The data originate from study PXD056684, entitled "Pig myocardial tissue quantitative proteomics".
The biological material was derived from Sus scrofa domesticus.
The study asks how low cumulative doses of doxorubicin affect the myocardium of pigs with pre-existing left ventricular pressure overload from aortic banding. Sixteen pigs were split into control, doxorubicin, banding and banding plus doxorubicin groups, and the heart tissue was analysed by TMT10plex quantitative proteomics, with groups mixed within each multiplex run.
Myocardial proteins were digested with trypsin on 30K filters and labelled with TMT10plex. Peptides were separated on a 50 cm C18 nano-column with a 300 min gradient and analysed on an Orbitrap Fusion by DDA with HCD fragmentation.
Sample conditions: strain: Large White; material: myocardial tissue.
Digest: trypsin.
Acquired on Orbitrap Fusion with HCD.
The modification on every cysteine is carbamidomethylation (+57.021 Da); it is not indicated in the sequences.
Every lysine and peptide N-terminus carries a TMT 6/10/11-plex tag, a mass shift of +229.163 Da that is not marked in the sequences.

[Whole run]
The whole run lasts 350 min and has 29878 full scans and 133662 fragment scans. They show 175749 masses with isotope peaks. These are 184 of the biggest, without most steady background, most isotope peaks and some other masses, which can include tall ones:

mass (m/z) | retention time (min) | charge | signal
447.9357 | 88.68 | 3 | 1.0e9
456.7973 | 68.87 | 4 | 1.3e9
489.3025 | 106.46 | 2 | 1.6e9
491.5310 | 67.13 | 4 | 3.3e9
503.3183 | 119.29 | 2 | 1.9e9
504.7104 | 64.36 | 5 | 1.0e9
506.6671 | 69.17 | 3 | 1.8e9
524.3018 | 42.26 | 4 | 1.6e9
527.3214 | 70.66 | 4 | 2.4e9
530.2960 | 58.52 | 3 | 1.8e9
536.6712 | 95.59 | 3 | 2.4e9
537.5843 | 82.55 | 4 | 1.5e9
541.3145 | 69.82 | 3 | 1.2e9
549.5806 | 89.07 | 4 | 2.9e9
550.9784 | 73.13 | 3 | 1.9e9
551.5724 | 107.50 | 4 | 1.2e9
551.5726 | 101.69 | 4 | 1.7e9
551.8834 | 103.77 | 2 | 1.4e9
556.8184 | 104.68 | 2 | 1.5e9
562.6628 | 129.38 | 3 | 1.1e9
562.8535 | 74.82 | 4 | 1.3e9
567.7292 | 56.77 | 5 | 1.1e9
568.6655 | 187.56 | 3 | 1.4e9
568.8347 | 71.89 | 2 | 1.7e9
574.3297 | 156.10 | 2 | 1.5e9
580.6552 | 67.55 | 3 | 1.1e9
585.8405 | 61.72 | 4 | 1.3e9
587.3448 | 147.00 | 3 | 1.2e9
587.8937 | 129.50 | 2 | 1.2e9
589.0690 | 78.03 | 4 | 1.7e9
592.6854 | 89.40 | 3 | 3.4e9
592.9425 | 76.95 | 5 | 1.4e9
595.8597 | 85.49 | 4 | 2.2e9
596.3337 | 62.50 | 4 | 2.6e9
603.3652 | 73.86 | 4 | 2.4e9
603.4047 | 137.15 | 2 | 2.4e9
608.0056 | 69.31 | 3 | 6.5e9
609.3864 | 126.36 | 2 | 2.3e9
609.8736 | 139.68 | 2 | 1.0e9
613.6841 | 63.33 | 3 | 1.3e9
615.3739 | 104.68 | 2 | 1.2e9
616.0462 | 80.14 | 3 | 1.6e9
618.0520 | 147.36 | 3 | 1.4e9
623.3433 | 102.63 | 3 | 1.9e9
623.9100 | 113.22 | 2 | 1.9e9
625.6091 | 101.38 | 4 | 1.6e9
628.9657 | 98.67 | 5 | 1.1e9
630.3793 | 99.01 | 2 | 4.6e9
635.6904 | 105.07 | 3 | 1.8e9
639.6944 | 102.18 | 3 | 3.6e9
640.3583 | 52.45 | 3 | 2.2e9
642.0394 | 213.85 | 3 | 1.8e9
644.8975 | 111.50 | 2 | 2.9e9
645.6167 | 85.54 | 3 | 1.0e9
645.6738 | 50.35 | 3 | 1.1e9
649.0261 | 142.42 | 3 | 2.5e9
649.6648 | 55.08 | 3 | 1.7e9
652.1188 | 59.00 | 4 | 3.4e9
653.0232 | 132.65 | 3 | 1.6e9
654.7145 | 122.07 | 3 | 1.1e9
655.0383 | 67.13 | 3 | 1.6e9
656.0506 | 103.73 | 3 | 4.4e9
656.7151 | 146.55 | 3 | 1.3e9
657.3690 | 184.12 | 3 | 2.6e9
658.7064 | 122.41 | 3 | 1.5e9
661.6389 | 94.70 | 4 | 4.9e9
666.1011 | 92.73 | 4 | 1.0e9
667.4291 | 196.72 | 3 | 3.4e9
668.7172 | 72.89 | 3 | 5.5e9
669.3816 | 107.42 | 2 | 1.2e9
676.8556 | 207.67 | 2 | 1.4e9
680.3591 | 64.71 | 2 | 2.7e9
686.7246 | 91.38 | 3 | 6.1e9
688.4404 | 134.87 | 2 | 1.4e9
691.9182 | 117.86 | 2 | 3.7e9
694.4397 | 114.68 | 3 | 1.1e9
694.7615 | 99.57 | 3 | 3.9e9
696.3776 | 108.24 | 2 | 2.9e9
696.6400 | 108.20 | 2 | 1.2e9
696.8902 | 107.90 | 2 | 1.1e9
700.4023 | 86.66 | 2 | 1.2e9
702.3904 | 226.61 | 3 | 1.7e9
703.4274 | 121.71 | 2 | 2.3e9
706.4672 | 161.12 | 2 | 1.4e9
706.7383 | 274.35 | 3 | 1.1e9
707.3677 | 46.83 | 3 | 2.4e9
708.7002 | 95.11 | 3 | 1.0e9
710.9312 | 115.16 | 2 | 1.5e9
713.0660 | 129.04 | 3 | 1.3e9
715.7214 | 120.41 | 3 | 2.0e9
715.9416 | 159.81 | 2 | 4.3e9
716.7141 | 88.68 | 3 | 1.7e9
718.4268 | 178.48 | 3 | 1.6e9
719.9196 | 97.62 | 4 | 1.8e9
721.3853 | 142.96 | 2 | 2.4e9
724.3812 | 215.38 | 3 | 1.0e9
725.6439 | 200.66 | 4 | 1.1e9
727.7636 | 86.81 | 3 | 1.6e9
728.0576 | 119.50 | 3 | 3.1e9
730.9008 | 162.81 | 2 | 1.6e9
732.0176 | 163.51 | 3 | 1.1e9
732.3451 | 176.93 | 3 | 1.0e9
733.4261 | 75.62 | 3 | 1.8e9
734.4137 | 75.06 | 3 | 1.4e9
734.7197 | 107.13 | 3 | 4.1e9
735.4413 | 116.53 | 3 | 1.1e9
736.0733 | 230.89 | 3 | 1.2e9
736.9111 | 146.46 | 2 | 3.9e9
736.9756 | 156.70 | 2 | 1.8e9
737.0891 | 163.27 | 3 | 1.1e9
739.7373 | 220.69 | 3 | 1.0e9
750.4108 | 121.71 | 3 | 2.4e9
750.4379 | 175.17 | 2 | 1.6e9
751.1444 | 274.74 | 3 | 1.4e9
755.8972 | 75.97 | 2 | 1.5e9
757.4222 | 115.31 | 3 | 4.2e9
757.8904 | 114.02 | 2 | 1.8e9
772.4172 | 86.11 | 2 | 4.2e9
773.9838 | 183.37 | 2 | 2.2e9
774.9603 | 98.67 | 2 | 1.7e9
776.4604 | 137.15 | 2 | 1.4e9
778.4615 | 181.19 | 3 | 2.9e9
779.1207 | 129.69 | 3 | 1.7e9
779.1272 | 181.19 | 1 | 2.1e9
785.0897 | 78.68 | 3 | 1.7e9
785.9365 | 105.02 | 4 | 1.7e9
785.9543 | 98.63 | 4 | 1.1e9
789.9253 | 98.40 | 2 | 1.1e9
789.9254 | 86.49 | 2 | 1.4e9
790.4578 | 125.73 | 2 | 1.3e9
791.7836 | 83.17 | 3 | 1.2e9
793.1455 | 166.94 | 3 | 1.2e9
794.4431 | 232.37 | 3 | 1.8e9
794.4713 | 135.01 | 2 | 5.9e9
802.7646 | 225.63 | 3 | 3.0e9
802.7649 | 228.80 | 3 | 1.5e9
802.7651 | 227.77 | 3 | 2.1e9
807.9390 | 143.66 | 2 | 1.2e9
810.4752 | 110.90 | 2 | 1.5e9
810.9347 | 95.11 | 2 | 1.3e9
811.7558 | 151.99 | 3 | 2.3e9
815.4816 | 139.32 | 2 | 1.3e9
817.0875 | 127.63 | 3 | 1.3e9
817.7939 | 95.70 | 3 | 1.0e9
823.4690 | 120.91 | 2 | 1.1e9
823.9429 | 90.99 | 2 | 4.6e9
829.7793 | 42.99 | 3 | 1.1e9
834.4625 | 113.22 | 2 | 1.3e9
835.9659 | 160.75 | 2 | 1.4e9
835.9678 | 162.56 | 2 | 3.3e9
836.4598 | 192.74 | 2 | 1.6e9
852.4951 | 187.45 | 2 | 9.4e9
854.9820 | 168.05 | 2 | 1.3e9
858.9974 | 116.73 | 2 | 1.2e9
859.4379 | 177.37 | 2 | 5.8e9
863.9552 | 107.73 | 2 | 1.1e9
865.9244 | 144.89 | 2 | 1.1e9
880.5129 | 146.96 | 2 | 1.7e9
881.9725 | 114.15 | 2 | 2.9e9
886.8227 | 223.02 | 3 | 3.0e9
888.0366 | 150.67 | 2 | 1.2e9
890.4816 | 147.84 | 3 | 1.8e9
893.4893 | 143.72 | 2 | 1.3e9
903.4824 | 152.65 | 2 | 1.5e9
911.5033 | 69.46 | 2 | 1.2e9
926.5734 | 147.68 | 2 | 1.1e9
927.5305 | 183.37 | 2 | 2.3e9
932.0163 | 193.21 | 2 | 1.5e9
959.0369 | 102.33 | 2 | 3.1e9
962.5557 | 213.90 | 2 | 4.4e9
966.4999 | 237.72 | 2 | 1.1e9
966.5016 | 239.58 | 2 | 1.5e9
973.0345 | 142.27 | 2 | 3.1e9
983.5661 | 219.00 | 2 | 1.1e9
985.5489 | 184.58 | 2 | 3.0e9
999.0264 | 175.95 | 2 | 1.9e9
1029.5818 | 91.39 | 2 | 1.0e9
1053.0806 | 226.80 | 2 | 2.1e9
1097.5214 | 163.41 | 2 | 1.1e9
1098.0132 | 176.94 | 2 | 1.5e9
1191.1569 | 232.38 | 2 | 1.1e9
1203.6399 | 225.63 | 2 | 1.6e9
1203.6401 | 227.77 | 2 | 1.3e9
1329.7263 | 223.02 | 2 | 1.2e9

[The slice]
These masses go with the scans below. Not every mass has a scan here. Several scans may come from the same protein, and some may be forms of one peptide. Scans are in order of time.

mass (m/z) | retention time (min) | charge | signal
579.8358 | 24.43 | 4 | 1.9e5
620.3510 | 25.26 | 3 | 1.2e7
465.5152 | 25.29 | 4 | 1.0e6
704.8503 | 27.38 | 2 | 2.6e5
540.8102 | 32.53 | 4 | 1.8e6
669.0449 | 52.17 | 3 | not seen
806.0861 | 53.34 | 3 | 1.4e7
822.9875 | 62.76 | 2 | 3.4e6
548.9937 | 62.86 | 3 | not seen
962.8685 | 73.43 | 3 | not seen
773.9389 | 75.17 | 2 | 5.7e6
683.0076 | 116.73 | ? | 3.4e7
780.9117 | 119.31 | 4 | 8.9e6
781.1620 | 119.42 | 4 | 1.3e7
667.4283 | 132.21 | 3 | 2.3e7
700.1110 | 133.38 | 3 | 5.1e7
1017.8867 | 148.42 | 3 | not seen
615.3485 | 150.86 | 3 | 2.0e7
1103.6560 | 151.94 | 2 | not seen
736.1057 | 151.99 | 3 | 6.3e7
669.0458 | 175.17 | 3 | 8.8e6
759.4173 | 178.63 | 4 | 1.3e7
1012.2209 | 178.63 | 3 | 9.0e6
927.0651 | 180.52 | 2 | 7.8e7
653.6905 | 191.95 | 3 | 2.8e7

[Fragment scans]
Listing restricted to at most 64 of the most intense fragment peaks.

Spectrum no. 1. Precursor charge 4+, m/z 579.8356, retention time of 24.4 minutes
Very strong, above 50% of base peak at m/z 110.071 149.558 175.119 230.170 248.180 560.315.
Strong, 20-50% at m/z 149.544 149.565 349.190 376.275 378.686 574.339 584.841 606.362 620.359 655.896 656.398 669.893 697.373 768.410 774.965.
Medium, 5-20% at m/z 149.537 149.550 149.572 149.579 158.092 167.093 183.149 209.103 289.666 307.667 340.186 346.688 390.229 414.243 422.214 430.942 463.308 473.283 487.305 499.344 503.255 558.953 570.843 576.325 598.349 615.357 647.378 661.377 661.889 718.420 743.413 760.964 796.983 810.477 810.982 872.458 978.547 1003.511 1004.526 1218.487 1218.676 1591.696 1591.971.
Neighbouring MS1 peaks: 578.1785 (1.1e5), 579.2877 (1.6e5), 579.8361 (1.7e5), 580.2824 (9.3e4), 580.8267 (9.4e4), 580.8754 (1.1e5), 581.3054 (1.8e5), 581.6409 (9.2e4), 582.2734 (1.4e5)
Identified fragments: H immonium = 110.071 | y1-NH3 = 158.092 | y1 = 175.119 | tag ion = 230.170 | y6-H2O 2+ = 340.186 | y6 2+ = 349.190 | b7 3+ = 390.229 | y4 = 473.283 | y5 = 560.315 | b7-NH3 2+ = 576.325 | b7 2+ = 584.841 | b14 3+ = 615.357 | b8 2+ = 620.359 | b9-NH3 2+ = 661.377 | b9 2+ = 669.893 | y6 = 697.373 | b10 2+ = 718.420 | y7 = 768.410 | b11 2+ = 774.965 | b12 2+ = 810.477 | b12 2+ isotope = 810.982 | y9 = 978.547
Putative IDs:
1. RRQEQIQAVPLAHSQAVR (very high)
Protein: Plectin (A0A480MMV1)

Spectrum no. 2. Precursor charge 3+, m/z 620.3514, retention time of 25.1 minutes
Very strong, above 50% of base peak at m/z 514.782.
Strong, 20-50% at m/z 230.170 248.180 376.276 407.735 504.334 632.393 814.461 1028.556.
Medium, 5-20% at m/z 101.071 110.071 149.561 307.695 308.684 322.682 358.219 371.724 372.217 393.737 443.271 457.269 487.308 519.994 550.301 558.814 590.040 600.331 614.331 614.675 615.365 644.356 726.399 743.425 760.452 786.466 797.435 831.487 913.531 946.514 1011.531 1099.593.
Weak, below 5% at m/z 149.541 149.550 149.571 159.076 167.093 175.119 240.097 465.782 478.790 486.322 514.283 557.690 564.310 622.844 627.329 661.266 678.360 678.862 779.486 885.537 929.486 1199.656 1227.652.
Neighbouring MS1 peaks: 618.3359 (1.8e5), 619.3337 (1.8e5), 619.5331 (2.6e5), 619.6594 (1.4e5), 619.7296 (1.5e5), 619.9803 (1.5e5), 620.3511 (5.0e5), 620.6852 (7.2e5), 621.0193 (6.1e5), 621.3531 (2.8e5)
Identified fragments: Q immonium = 101.071 | tag ion = 230.170 | b3 2+ = 322.682 | b4 2+ = 372.217 | y1 = 376.276 | b5 2+ = 407.735 | b6 2+ = 457.269 | y2-H2O = 486.322 | y2-NH3 = 487.308 | y2 = 504.334 | b7 2+ = 514.782 | b8 2+ = 550.301 | y8 2+ = 558.814 | b9 2+ = 614.331 | prec-NH3 3+ = 614.675 | y3-NH3 = 615.365 | b3-NH3 = 627.329 | y3 = 632.393 | b3 = 644.356 | b10 2+ = 678.360 | b10 2+ isotope = 678.862 | b4-NH3 = 726.399 | b4 = 743.425 | y4 = 760.452 | a5 = 786.466 | b5-NH3 = 797.435 | b5 = 814.461 | y5 = 831.487 | a6 = 885.537 | b6 = 913.531 | y6-NH3 = 929.486 | y6 = 946.514 | b7-NH3 = 1011.531 | b7 = 1028.556 | b8 = 1099.593 | a9 = 1199.656 | b9 = 1227.652
Putative IDs:
1. REEVAVDAQQQK (very high)
Protein: Plectin (A0A480MMV1)

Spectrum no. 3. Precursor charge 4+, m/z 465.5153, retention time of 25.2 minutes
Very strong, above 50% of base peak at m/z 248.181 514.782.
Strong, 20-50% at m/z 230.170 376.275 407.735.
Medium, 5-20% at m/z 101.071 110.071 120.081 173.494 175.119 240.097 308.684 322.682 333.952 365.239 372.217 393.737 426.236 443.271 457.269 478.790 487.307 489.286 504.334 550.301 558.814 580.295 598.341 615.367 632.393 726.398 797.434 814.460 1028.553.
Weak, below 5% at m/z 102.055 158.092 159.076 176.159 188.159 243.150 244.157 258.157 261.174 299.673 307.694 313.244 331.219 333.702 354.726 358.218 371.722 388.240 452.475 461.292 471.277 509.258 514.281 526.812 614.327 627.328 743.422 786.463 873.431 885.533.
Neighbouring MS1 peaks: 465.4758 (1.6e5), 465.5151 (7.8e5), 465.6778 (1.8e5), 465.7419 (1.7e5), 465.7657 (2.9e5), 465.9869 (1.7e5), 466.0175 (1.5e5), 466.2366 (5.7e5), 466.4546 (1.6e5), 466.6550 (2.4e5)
Same neutral mass as scan 2, at another charge and at about the same time. The peaks in common include that scan's b7, b7 2+, b8 2+, b9 2+, y1, y2, y3 and y8 2+.
Identified fragments: Q immonium = 101.071 | E immonium = 102.055 | tag ion = 230.170 | y2-NH3 2+ = 244.157 | b2 2+ = 258.157 | b3 2+ = 322.682 | b4 2+ = 372.217 | y1 = 376.275 | b5 2+ = 407.735 | b6 2+ = 457.269 | y2-NH3 = 487.307 | y2 = 504.334 | b7 2+ = 514.782 | b8 2+ = 550.301 | y8 2+ = 558.814 | b9 2+ = 614.327 | y3-NH3 = 615.367 | b3-NH3 = 627.328 | y3 = 632.393 | b4-NH3 = 726.398 | b4 = 743.422 | a5 = 786.463 | b5-NH3 = 797.434 | b5 = 814.460 | b7 = 1028.553
Putative IDs:
1. REEVAVDAQQQK (very high)
Protein: Plectin (A0A480MMV1)

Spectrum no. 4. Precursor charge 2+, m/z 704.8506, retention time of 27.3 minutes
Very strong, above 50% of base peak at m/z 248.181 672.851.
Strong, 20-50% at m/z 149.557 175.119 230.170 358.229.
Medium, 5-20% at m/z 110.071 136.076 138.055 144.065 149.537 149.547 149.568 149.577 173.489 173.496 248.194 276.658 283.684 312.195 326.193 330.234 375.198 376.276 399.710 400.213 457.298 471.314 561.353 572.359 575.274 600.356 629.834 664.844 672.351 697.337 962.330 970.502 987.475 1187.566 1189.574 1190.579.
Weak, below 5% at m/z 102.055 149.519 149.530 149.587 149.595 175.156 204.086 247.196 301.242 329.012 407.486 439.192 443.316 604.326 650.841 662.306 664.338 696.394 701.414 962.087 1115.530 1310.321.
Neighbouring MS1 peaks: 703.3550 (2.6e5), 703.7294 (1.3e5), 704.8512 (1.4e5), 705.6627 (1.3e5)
Identified fragments: E immonium = 102.055 | y1 = 175.119 | tag ion = 230.170 | a1 = 330.234 | b1 = 358.229 | y3 = 375.198 | a2 = 443.316 | b2 = 471.314 | a3 = 572.359 | y5 = 575.274 | b3 = 600.356 | y6 = 662.306 | prec-CH4SO 2+ = 672.851 | b7-CH4SO = 970.502 | y9-CH4SO = 987.475
Putative IDs:
1. QLEM(ox)SAEAER (high)
Protein: Plectin (A0A480MMV1)

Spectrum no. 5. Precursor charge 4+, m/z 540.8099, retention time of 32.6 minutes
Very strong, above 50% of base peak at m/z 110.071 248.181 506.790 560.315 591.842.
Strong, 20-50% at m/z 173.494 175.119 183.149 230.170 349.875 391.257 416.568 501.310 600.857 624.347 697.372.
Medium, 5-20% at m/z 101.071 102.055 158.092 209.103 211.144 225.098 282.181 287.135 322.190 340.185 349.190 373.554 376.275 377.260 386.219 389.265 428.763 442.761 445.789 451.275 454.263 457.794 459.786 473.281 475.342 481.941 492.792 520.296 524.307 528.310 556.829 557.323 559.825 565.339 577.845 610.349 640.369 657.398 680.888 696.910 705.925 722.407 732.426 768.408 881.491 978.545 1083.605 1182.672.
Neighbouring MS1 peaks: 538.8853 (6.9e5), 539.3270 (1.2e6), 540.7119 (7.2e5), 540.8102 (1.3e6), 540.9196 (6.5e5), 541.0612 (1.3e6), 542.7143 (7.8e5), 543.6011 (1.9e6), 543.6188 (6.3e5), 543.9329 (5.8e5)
Relative to scan 1, this peptide measures about 156.10 Da lighter. Shared peaks include scan 1's y1, y4, y5, y6, y6 2+, y7 and y9. Moved by the same mass, divided by the ion's charge: that scan's b7 2+ to 506.790 (b6 2+ here), b9 2+ to 591.842 (b8 2+ here), b10 2+ to 640.369 (b9 2+ here), b11 2+ to 696.910 (b10 2+ here), b12 2+ to 732.426 (b11 2+ here).
Identified fragments: Q immonium = 101.071 | E immonium = 102.055 | H immonium = 110.071 | y1-NH3 = 158.092 | y1 = 175.119 | int(PL-CO) = 183.149 | int(AH) = 209.103 | int(PL) = 211.144 | int(HS) = 225.098 | tag ion = 230.170 | int(PLA) = 282.181 | int(SQA) = 287.135 | b3 2+ = 322.190 | y6-H2O 2+ = 340.185 | y6 2+ = 349.190 | b4 2+ = 386.219 | b5 2+ = 442.761 | y4 = 473.281 | b6 2+ = 506.790 | y5 = 560.315 | b8 2+ = 591.842 | b9 2+ = 640.369 | b10 2+ = 696.910 | y6 = 697.372 | b11 2+ = 732.426 | y7 = 768.408 | y8 = 881.491 | y9 = 978.545 | b7 = 1083.605 | b8 = 1182.672
Putative IDs:
1. RQEQIQAVPLAHSQAVR (very high)
Protein: Plectin (A0A480MMV1)

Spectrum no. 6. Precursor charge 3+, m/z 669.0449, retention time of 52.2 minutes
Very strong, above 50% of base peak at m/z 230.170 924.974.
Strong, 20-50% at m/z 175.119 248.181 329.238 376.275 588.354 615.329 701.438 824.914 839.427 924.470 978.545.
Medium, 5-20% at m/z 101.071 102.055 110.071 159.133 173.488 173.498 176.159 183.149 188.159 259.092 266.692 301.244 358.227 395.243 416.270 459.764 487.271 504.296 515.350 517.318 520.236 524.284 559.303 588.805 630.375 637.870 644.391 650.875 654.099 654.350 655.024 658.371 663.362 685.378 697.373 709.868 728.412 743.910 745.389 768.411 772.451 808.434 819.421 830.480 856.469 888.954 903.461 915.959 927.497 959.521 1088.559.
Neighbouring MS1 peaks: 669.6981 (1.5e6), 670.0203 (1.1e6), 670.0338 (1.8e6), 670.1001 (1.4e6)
Identified fragments: Q immonium = 101.071 | E immonium = 102.055 | H immonium = 110.071 | y1 = 175.119 | tag ion = 230.170 | b1 = 358.227 | b2 = 487.271 | b3 = 615.329 | y6 = 697.373 | b4 = 728.412 | y7 = 768.411 | b5 = 856.469 | y9 = 978.545
Putative IDs:
1. QEQIQAVPLAHSQAVR with an M+1 precursor (very high)
Protein: Plectin (A0A480MMV1)

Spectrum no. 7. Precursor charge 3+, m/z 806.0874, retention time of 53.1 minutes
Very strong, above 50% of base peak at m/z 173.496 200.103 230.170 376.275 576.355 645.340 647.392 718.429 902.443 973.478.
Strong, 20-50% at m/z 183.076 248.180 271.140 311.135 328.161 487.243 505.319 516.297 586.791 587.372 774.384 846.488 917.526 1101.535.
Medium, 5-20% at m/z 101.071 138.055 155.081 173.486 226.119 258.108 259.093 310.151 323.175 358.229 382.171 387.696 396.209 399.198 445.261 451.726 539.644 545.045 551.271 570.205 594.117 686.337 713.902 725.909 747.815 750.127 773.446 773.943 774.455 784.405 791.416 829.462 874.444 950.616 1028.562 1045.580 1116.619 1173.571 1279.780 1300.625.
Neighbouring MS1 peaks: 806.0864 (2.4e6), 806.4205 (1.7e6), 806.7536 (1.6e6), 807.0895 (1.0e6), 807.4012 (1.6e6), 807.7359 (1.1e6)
Identified fragments: Q immonium = 101.071 | int(QA) = 200.103 | tag ion = 230.170 | int(EQ) = 258.108 | int(EE) = 259.093 | int(AQA) = 271.140 | int(QAQ) = 328.161 | b1 = 358.229 | y1 = 376.275 | int(QAQA) = 399.198 | b2 = 445.261 | y2 = 505.319 | b3 = 516.297 | y3 = 576.355 | b4 = 645.340 | y4 = 647.392 | y5 = 718.429 | b5 = 774.384 | y6-NH3 = 829.462 | y6 = 846.488 | a6 = 874.444 | b6 = 902.443 | y7 = 917.526 | b7 = 973.478 | y8-NH3 = 1028.562 | y8 = 1045.580 | b8 = 1101.535 | y9 = 1116.619 | b10 = 1300.625
Putative IDs:
1. QSAEEQAQAQAQAQAAAEK (very high)
Protein: Plectin (A0A480MMV1)

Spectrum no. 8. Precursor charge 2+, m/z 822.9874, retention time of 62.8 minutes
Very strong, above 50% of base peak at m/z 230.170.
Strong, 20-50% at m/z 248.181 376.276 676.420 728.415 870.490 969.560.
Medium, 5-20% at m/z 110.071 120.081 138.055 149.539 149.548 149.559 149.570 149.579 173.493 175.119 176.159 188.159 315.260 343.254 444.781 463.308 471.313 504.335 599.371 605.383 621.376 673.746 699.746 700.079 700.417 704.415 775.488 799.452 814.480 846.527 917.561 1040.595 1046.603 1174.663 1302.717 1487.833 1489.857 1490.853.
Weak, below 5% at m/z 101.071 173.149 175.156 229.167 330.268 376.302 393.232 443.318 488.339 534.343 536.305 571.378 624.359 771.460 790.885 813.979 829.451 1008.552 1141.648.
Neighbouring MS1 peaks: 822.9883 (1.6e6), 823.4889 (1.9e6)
Identified fragments: Q immonium = 101.071 | tag ion = 230.170 | a1 = 315.260 | b1 = 343.254 | y1 = 376.276 | a2 = 443.318 | b2 = 471.313 | y2 = 504.335 | a3 = 571.378 | b3 = 599.371 | y3 = 605.383 | y4 = 676.420 | a4 = 700.417 | b4 = 728.415 | a5 = 771.460 | y5 = 775.488 | b5 = 799.452 | prec-H2O 2+ = 813.979 | prec-NH3 2+ = 814.480 | y6 = 846.527 | b6 = 870.490 | y7 = 917.561 | b7 = 969.560 | b8 = 1040.595 | y8 = 1046.603 | b9 = 1141.648 | y9 = 1174.663 | y10 = 1302.717
Putative IDs:
1. LQQEAAVATQK (very high)
Protein: Plectin (A0A480MMV1)

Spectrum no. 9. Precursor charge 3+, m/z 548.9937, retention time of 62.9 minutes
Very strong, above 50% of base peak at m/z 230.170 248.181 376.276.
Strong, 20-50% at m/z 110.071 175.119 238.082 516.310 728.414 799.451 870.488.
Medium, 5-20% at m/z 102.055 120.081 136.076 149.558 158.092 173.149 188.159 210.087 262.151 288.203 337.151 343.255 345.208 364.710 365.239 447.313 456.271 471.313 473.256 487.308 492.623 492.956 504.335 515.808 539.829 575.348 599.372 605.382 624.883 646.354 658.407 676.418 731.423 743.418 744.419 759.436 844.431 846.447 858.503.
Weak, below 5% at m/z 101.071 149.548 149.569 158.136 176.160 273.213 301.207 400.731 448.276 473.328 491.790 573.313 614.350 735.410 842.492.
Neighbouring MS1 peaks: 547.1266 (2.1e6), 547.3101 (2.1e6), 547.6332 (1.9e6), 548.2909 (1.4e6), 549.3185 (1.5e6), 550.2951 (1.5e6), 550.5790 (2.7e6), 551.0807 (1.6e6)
Same neutral mass as scan 8, at another charge and at about the same time. The peaks in common include scan 8's b3, b4, b5, b6, y1, y2, y3 and y4.
Identified fragments: Q immonium = 101.071 | E immonium = 102.055 | tag ion = 230.170 | b1 = 343.255 | y1 = 376.276 | b2 = 471.313 | y2-NH3 = 487.308 | y2 = 504.335 | b3 = 599.372 | y3 = 605.382 | y4-H2O = 658.407 | y4 = 676.418 | b4 = 728.414 | b5 = 799.451 | a6 = 842.492 | b6 = 870.488
Putative IDs:
1. LQQEAAVATQK (very high)
Protein: Plectin (A0A480MMV1)

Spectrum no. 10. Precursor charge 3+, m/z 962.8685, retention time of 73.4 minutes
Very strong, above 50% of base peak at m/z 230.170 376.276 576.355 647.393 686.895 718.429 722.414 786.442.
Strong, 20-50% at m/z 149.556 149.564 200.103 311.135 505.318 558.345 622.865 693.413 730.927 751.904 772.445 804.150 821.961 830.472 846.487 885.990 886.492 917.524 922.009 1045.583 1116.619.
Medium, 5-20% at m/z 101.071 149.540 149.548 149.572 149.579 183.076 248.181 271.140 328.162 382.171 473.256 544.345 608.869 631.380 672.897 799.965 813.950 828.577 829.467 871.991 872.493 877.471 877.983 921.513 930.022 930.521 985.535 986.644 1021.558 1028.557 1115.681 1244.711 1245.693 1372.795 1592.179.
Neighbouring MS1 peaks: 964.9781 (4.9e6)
Against scan 7, the neutral mass is about 470.34 Da heavier. Shared peaks include scan 7's y2, y3, y4, y5, y6, y7, y8 and y9. Shifted by that mass: that scan's b1 to 828.577 (b3 here), b3 to 986.644 (b5 here), b4 to 1115.681 (b6 here), b6 to 1372.795 (b8 here).
Identified fragments: Q immonium = 101.071 | int(QA) = 200.103 | tag ion = 230.170 | int(AQA) = 271.140 | int(QAQ) = 328.162 | y1 = 376.276 | y2 = 505.318 | b6 2+ = 558.345 | y3 = 576.355 | b7 2+ = 622.865 | y4 = 647.393 | b8 2+ = 686.895 | y5 = 718.429 | b9 2+ = 722.414 | b10 2+ = 786.442 | b11 2+ = 821.961 | b3 = 828.577 | y6-NH3 = 829.467 | y6 = 846.487 | b12-NH3 2+ = 877.471 | b12 2+ = 885.990 | b12 2+ isotope = 886.492 | y7 = 917.524 | b13 2+ = 921.513 | b13 2+ isotope = 922.009 | b14 2+ = 985.535 | b5 = 986.644 | y8-NH3 = 1028.557 | y8 = 1045.583 | b6 = 1115.681 | y9 = 1116.619 | b8 = 1372.795
Putative IDs:
1. LKQSAEEQAQAQAQAQAAAEK (very high)
Protein: Plectin (A0A480MMV1)

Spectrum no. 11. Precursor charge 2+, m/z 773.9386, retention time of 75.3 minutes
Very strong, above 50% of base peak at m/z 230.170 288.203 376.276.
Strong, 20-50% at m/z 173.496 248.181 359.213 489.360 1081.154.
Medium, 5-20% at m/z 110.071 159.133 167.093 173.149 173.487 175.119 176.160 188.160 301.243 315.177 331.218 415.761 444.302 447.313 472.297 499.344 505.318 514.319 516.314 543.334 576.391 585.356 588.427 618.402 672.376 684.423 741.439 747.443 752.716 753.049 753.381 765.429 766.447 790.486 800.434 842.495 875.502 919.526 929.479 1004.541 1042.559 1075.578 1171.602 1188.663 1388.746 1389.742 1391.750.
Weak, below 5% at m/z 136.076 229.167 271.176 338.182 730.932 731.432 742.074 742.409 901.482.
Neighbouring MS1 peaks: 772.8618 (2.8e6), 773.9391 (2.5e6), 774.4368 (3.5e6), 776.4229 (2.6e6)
Identified fragments: tag ion = 230.170 | a1 = 331.218 | b1 = 359.213 | y1 = 376.276 | a2 = 444.302 | b2 = 472.297 | y2 = 505.318 | b3 = 543.334 | y3 = 618.402 | b4 = 672.376 | y4 = 747.443 | prec-NH3 2+ = 765.429 | b5 = 800.434 | y5 = 875.502 | a6 = 901.482 | b6 = 929.479 | y6 = 1004.541 | b7 = 1042.559 | y7 = 1075.578 | b8 = 1171.602 | y8 = 1188.663
Putative IDs:
1. ELAEQELEK (very high)
Protein: Plectin (A0A480MMV1)

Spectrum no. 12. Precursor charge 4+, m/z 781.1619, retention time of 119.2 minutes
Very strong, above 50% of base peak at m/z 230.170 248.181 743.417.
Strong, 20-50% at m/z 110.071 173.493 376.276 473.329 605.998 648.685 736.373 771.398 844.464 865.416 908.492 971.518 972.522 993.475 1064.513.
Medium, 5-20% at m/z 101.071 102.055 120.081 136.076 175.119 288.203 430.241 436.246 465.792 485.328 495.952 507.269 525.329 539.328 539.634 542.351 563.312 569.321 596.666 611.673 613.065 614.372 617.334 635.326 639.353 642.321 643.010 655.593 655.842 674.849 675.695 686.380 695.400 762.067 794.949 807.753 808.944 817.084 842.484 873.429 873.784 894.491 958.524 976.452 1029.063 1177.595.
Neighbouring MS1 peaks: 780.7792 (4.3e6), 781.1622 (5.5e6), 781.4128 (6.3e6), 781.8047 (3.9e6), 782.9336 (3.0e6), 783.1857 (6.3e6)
Identified fragments: Q immonium = 101.071 | E immonium = 102.055 | F immonium = 120.081 | y1 = 175.119 | tag ion = 230.170 | b5 2+ = 436.246 | b8 3+ = 495.952 | y4 = 507.269 | b9 3+ = 539.634 | b10 3+ = 563.312 | b11 3+ = 605.998 | y5 = 635.326 | b12 3+ = 648.685 | b13 3+ = 686.380 | y6 = 736.373 | b9 2+ = 808.944 | b10 2+ = 844.464 | y7 = 865.416 | y15-H2O 2+ = 873.429 | b11 2+ = 908.492 | b12 2+ = 972.522 | y8-NH3 = 976.452 | y8 = 993.475 | b13 2+ = 1029.063 | y9 = 1064.513 | y10 = 1177.595
Putative IDs:
1. RLQEDKEQMAQQLAQETQGFQR with an M+1 precursor (very high)
Protein: Plectin (A0A480MMV1)

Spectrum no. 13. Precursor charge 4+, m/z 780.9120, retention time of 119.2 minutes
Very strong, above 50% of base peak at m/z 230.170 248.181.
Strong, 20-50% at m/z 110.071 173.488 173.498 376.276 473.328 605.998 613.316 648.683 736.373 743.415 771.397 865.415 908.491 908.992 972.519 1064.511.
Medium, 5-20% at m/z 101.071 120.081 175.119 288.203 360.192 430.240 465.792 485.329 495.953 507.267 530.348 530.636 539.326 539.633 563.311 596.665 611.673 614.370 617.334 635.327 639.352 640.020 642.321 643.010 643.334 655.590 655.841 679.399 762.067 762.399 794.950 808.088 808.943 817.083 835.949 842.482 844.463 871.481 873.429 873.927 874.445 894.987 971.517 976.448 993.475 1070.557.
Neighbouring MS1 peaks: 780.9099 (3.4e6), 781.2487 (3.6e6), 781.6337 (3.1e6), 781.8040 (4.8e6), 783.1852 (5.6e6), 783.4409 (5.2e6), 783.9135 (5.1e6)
Identified fragments: Q immonium = 101.071 | F immonium = 120.081 | y1 = 175.119 | tag ion = 230.170 | b8 3+ = 495.953 | y4 = 507.267 | b9 3+ = 539.633 | b10 3+ = 563.311 | b11 3+ = 605.998 | y5 = 635.327 | b12 3+ = 648.683 | b7 2+ = 679.399 | y6 = 736.373 | b9 2+ = 808.943 | b10-NH3 2+ = 835.949 | b10 2+ = 844.463 | y7 = 865.415 | b5 = 871.481 | y15-H2O 2+ = 873.429 | y15-H2O 2+ isotope = 873.927 | b11 2+ = 908.491 | b11 2+ isotope = 908.992 | b12 2+ = 972.519 | y8-NH3 = 976.448 | y8 = 993.475 | y9 = 1064.511
Putative IDs:
1. RLQEDKEQMAQQLAQETQGFQR (very high)
Protein: Plectin (A0A480MMV1)

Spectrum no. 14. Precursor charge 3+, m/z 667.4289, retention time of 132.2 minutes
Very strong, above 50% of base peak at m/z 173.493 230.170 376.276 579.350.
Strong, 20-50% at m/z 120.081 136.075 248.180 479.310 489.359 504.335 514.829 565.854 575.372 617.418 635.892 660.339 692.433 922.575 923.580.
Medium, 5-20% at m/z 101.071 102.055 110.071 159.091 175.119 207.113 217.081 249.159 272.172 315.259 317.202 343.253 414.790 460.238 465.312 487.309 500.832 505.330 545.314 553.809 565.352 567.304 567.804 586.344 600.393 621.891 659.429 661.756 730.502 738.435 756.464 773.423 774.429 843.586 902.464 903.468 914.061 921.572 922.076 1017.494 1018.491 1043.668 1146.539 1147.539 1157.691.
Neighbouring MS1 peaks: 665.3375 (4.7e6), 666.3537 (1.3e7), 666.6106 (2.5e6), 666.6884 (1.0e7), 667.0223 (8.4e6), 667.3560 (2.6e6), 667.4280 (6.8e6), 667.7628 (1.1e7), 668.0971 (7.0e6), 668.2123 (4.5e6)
Identified fragments: Q immonium = 101.071 | E immonium = 102.055 | tag ion = 230.170 | a1 = 315.259 | b1 = 343.253 | y1 = 376.276 | b3 2+ = 414.790 | b4 2+ = 479.310 | y2 = 489.359 | b5 2+ = 514.829 | b6 2+ = 579.350 | y3-NH3 = 600.393 | y3 = 617.418 | b7 2+ = 635.892 | prec-NH3 3+ = 661.756 | b8 2+ = 692.433 | y4 = 730.502 | b9 2+ = 756.464 | y5 = 843.586 | y7 = 1043.668 | b6 = 1157.691
Putative IDs:
1. LKQEAELLQLK (very high)
Protein: Plectin (A0A480MMV1)
Likely also present: SIDDLEDELYAQK (3+), giving y2 = 504.335 | b3 = 545.314 | y3 = 575.372 | b4 = 660.339 | y4 = 738.435 | b5 = 773.423 | b6 = 902.464 | b7 = 1017.494 | b8 = 1146.539

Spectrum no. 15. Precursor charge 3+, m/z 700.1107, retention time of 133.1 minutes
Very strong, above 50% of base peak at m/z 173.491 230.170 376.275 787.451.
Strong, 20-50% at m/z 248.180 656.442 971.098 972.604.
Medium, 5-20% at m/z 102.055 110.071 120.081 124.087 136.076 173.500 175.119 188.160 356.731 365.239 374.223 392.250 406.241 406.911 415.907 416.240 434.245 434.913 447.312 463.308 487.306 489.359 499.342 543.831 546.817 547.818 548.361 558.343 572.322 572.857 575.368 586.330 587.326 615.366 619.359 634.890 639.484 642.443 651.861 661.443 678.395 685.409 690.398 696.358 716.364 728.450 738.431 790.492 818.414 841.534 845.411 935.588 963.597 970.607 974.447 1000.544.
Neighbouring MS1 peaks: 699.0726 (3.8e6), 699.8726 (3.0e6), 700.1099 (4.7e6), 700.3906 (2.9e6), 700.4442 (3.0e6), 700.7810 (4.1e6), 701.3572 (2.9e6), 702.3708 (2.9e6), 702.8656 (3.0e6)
Identified fragments: E immonium = 102.055 | tag ion = 230.170 | b2 = 374.223 | y1 = 376.275 | b3 = 487.306 | b4 = 558.343 | y6 2+ = 572.857 | b5 = 615.366 | y3 = 619.359 | b9 2+ = 656.442 | y4 = 690.398 | b6 = 728.450 | y5 = 787.451 | b7 = 841.534
Putative IDs:
1. SGIAGLLLKPANEK (very high)
Protein: Plectin (A0A480MMV1)

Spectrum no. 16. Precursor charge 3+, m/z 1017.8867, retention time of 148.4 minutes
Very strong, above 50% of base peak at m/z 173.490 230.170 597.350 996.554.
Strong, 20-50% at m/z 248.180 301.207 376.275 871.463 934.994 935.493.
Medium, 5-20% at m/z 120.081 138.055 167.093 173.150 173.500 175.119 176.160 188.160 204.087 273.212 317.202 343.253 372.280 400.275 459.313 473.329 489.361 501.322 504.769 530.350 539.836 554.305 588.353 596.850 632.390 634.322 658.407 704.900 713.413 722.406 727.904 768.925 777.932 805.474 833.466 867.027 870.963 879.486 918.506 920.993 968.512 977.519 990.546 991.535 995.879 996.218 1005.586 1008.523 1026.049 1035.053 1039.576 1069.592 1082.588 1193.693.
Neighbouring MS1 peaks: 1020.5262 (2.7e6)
Identified fragments: F immonium = 120.081 | tag ion = 230.170 | a1 = 273.212 | b1 = 301.207 | a2 = 372.280 | y1 = 376.275 | b2 = 400.275 | y2-CH4SO = 459.313 | a3 = 473.329 | b3 = 501.322 | y3-CH4SO = 530.350 | b6 2+ = 539.836 | b7 2+ = 597.350 | y4-CH4SO = 658.407 | y4 = 722.406 | b10-H2O 2+ = 768.925 | b10 2+ = 777.932 | y5-CH4SO = 805.474 | b12 2+ = 870.963 | b12 2+ isotope = 871.463 | b13 2+ = 934.994 | b13 2+ isotope = 935.493 | b14 2+ = 991.535 | prec-CH4SO 3+ = 996.218 | prec-CH4SO 3+ isotope = 996.554 | y7-CH4SO = 1005.586 | b15-H2O 2+ = 1026.049 | b15 2+ = 1035.053 | y7 = 1069.592 | b16-H2O 2+ = 1082.588 | b7 = 1193.693
Putative IDs:
1. AVTGYKDPYTGEQISLFQAM(ox)K with an M+1 precursor (very high)
Protein: Plectin (A0A480MMV1)

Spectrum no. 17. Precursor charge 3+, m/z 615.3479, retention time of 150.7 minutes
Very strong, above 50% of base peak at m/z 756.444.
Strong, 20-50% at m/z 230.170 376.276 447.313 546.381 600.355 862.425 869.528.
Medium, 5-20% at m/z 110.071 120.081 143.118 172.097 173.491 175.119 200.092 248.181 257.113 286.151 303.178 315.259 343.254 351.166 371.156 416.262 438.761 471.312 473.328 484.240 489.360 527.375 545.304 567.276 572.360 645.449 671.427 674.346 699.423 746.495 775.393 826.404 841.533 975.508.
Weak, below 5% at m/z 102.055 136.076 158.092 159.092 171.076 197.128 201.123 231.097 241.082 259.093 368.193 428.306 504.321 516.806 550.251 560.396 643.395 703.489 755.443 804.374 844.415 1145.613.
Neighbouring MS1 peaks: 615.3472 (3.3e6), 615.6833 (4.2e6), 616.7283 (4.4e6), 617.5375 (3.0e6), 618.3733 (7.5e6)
Identified fragments: E immonium = 102.055 | y1-NH3 = 158.092 | y1 = 175.119 | int(LS) = 201.123 | tag ion = 230.170 | int(TE) = 231.097 | int(EE-H2O) = 241.082 | int(EE) = 259.093 | y2-NH3 = 286.151 | y2 = 303.178 | a1 = 315.259 | b1 = 343.254 | y3 = 416.262 | b2 = 471.312 | y4 = 545.304 | a3 = 572.360 | b3 = 600.355 | a4 = 671.427 | y5 = 674.346 | b4 = 699.423 | b5 = 756.444 | y6 = 775.393 | a6 = 841.533 | y7-H2O = 844.415 | y7 = 862.425 | b6 = 869.528 | y8 = 975.508 | y10 = 1145.613
Putative IDs:
1. LQEVGILSTEELQR (very high)
Protein: Plectin (A0A480MMV1)

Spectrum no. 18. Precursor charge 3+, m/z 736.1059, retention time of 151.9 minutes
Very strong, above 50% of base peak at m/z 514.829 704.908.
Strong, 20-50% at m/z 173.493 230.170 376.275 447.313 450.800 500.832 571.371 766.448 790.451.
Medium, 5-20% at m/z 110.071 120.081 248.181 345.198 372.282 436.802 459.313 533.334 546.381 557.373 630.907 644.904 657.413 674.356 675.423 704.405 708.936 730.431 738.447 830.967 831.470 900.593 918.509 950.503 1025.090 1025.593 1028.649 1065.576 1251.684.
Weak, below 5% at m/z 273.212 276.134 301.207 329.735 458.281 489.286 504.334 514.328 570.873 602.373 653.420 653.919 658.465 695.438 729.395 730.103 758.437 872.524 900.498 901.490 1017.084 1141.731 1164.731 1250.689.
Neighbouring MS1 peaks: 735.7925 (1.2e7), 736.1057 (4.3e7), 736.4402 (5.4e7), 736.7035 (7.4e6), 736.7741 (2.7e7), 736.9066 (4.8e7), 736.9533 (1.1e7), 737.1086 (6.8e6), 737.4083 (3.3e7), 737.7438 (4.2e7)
Identified fragments: F immonium = 120.081 | tag ion = 230.170 | a1 = 273.212 | int(FQ) = 276.134 | b1 = 301.207 | b2 2+ = 329.735 | y1 = 376.275 | y2 = 447.313 | b4 2+ = 450.800 | b5 2+ = 514.829 | y3 = 546.381 | b6 2+ = 571.371 | b7 2+ = 644.904 | y4-H2O = 657.413 | b2 = 658.465 | y4 = 675.423 | b8 2+ = 708.936 | prec-H2O 3+ = 730.103 | prec-NH3 3+ = 730.431 | b9 2+ = 766.448 | y5 = 790.451 | b10 2+ = 830.967 | b10 2+ isotope = 831.470 | y6-H2O = 900.498 | b4 = 900.593 | y6-NH3 = 901.490 | y6 = 918.509 | b5 = 1028.649 | y7 = 1065.576 | b6 = 1141.731
Putative IDs:
1. AKLEQLFQDEVAK (very high)
Protein: Plectin (A0A480MMV1)

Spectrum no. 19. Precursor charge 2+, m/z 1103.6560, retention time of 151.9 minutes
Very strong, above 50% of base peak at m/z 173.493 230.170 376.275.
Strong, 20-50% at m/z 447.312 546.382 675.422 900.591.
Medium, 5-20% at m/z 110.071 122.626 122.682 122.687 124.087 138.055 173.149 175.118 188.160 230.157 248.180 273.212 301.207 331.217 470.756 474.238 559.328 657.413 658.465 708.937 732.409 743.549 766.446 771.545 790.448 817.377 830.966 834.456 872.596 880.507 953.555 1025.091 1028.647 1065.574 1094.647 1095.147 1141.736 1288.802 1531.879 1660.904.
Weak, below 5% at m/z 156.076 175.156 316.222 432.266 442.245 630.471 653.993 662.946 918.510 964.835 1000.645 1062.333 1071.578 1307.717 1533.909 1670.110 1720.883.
The same neutral mass as scan 18, at another charge and at about the same time. The peaks in common include that scan's b10 2+, y1, y2, y3, y4, y5, y6 and y7.
Identified fragments: tag ion = 230.170 | a1 = 273.212 | b1 = 301.207 | y1 = 376.275 | y2 = 447.312 | y3 = 546.382 | a2 = 630.471 | y4-H2O = 657.413 | b2 = 658.465 | y4 = 675.422 | b8 2+ = 708.937 | a3 = 743.549 | b9 2+ = 766.446 | b3 = 771.545 | y5 = 790.448 | b10 2+ = 830.966 | a4 = 872.596 | b11 2+ = 880.507 | b4 = 900.591 | y6 = 918.510 | y12 2+ = 953.555 | b5 = 1028.647 | y7 = 1065.574 | prec-H2O 2+ = 1094.647 | prec-NH3 2+ = 1095.147 | b6 = 1141.736 | b7 = 1288.802 | b9 = 1531.879
Putative IDs:
1. AKLEQLFQDEVAK (very high)
Protein: Plectin (A0A480MMV1)

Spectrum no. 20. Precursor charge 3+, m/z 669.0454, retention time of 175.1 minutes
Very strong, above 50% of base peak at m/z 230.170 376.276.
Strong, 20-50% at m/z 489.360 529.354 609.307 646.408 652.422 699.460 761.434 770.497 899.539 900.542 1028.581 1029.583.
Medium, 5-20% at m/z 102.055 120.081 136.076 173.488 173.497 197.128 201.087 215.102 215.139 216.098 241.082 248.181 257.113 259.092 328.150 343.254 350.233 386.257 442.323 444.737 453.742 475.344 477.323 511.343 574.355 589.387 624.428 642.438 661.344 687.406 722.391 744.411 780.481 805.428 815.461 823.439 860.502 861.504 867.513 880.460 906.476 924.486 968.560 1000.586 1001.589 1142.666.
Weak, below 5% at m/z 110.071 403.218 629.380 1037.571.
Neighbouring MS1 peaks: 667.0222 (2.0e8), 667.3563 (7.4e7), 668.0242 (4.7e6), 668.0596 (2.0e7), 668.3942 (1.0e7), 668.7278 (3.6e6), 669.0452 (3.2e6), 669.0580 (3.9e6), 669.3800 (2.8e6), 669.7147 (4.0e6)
Identified fragments: E immonium = 102.055 | Y immonium = 136.076 | tag ion = 230.170 | y1 = 376.276 | int(TLTS) = 403.218 | y2 = 489.360 | b3 = 609.307 | y3 = 652.422 | b4 = 722.391 | y4 = 780.481 | b5-H2O = 805.428 | b5 = 823.439 | y5 = 867.513 | b6-H2O = 906.476 | b6 = 924.486 | y6 = 968.560 | b7 = 1037.571
Putative IDs:
1. YSELTTLTSQYIK (very high)
Protein: Plectin (A0A480MMV1)

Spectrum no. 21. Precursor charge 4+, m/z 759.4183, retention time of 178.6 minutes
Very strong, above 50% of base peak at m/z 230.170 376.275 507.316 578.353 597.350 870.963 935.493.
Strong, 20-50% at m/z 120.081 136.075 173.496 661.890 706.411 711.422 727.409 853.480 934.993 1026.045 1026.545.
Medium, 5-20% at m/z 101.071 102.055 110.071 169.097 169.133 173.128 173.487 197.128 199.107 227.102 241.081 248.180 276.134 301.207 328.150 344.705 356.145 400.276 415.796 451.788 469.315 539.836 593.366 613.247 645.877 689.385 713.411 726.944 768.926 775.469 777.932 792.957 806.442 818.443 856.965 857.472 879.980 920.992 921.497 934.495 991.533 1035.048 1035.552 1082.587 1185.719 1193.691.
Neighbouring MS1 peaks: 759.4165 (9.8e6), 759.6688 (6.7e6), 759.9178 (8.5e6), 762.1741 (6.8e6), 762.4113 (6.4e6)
Identified fragments: Q immonium = 101.071 | E immonium = 102.055 | F immonium = 120.081 | Y immonium = 136.075 | tag ion = 230.170 | int(FQ) = 276.134 | b1 = 301.207 | y1 = 376.275 | b2 = 400.276 | y2 = 507.316 | b6 2+ = 539.836 | y3 = 578.353 | b7 2+ = 597.350 | b8 2+ = 645.877 | y4-NH3 = 689.385 | y4 = 706.411 | b9 2+ = 727.409 | b10-H2O 2+ = 768.926 | b10 2+ = 777.932 | b11 2+ = 806.442 | y5 = 853.480 | b12 2+ = 870.963 | b13 2+ = 934.993 | b13 2+ isotope = 935.493 | b14 2+ = 991.533 | b15-H2O 2+ = 1026.045 | b15-NH3 2+ = 1026.545 | b15 2+ = 1035.048 | b15 2+ isotope = 1035.552 | b16-H2O 2+ = 1082.587 | b7 = 1193.691
Putative IDs:
1. AVTGYKDPYTGEQISLFQAMK (very high)
Protein: Plectin (A0A480MMV1)

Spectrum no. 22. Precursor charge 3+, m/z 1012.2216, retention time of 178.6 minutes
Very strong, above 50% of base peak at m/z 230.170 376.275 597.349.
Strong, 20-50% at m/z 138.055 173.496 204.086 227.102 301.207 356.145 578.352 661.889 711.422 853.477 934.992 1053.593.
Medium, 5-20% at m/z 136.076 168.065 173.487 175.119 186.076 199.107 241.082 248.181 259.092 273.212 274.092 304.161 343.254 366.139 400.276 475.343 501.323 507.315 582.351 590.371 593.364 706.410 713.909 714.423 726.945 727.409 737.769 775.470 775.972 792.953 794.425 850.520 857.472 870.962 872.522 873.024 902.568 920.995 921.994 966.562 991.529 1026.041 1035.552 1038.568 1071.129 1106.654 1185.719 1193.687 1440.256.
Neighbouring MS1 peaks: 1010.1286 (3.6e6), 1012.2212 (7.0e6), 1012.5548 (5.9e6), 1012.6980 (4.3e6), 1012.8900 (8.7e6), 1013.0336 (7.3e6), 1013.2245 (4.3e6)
The same neutral mass as scan 21, at another charge and at about the same time. Shared peaks include that scan's b12 2+, b13 2+, b14 2+, y1, y2, y3, y4 and y5.
Identified fragments: Y immonium = 136.076 | tag ion = 230.170 | a1 = 273.212 | b1 = 301.207 | y1 = 376.275 | b2 = 400.276 | b3 = 501.323 | y2 = 507.315 | y3 = 578.352 | b7 2+ = 597.349 | y4 = 706.410 | b9 2+ = 727.409 | y5 = 853.477 | b12 2+ = 870.962 | b13 2+ = 934.992 | y6 = 966.562 | b14 2+ = 991.529 | b15-H2O 2+ = 1026.041 | y7 = 1053.593 | b7 = 1193.687
Putative IDs:
1. AVTGYKDPYTGEQISLFQAMK (very high)
Protein: Plectin (A0A480MMV1)

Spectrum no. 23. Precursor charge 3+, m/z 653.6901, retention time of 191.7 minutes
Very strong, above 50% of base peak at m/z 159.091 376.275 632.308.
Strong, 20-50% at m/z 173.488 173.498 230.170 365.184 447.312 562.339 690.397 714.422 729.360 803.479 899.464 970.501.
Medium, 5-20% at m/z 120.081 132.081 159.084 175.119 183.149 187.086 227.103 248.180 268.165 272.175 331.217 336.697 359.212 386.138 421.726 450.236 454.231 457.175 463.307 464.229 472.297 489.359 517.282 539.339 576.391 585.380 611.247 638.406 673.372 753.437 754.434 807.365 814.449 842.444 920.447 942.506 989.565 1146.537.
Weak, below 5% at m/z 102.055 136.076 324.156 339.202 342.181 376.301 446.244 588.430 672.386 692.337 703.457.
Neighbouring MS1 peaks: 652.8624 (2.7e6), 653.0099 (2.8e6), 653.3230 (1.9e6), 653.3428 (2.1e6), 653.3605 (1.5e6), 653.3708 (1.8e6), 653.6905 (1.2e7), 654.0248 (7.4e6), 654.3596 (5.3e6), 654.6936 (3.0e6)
Identified fragments: E immonium = 102.055 | W immonium = 159.091 | tag ion = 230.170 | int(PLG) = 268.165 | a1 = 331.217 | y4-H2O 2+ = 336.697 | int(PLGA) = 339.202 | b1 = 359.212 | y1 = 376.275 | b2 = 446.244 | y2 = 447.312 | b3 = 517.282 | y3 = 562.339 | b4 = 632.308 | y4-H2O = 672.386 | y4-NH3 = 673.372 | y4 = 690.397 | b5 = 729.360 | y5 = 803.479 | a6 = 814.449 | b6 = 842.444 | b7 = 899.464 | a8 = 942.506 | b8 = 970.501 | y6 = 989.565
Putative IDs:
1. ESADPLGAWLQDAK (very high)
Protein: Plectin (A0A480MMV1)
Likely also present: EILEPPEIDLDASMR (3+), giving y1 = 175.119 | y4 = 464.229 | b2 = 472.297 | b3 = 585.380 | y6 = 692.337 | b4 = 714.422 | y7 = 807.365 | y8 = 920.447 | y10 = 1146.537

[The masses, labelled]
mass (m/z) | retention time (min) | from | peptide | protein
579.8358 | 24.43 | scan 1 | RRQEQIQAVPLAHSQAVR | Plectin (A0A480MMV1)
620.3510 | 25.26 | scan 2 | REEVAVDAQQQK | Plectin (A0A480MMV1)
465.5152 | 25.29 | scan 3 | REEVAVDAQQQK | Plectin (A0A480MMV1)
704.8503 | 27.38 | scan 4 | QLEM(ox)SAEAER | Plectin (A0A480MMV1)
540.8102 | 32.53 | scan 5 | RQEQIQAVPLAHSQAVR | Plectin (A0A480MMV1)
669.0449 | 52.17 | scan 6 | QEQIQAVPLAHSQAVR with an M+1 precursor | Plectin (A0A480MMV1)
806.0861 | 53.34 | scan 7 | QSAEEQAQAQAQAQAAAEK | Plectin (A0A480MMV1)
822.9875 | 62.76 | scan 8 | LQQEAAVATQK | Plectin (A0A480MMV1)
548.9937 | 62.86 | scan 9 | LQQEAAVATQK | Plectin (A0A480MMV1)
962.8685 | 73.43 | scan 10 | LKQSAEEQAQAQAQAQAAAEK | Plectin (A0A480MMV1)
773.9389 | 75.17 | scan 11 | ELAEQELEK | Plectin (A0A480MMV1)
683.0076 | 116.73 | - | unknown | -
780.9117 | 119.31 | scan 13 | RLQEDKEQMAQQLAQETQGFQR | Plectin (A0A480MMV1)
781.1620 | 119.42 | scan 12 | RLQEDKEQMAQQLAQETQGFQR with an M+1 precursor | Plectin (A0A480MMV1)
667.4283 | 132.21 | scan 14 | LKQEAELLQLK | Plectin (A0A480MMV1)
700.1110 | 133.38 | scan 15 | SGIAGLLLKPANEK | Plectin (A0A480MMV1)
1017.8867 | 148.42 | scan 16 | AVTGYKDPYTGEQISLFQAM(ox)K with an M+1 precursor | Plectin (A0A480MMV1)
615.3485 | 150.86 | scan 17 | LQEVGILSTEELQR | Plectin (A0A480MMV1)
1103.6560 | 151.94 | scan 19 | AKLEQLFQDEVAK | Plectin (A0A480MMV1)
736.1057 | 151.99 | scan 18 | AKLEQLFQDEVAK | Plectin (A0A480MMV1)
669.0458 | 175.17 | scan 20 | YSELTTLTSQYIK | Plectin (A0A480MMV1)
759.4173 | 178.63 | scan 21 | AVTGYKDPYTGEQISLFQAMK | Plectin (A0A480MMV1)
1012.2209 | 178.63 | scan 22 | AVTGYKDPYTGEQISLFQAMK | Plectin (A0A480MMV1)
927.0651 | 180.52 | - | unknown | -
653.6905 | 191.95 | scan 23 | ESADPLGAWLQDAK | Plectin (A0A480MMV1)

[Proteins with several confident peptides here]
- Scans 1, 2, 3, 4, 5, 6, 7, 8, 9, 10, 11, 12, 13, 14, 15, 16, 17, 18, 19, 20, 21, 22 and 23: 17 peptides of Plectin (A0A480MMV1). These scans cover residues 1225-1256, 1334-1346, 1415-1426, 1699-1707, 1750-1760, 2128-2148, 2356-2377, 2386-2395, 2473-2483, 2525-2537, 2669-2682, 2707-2720 and 2784-2804 of its 4558 residues.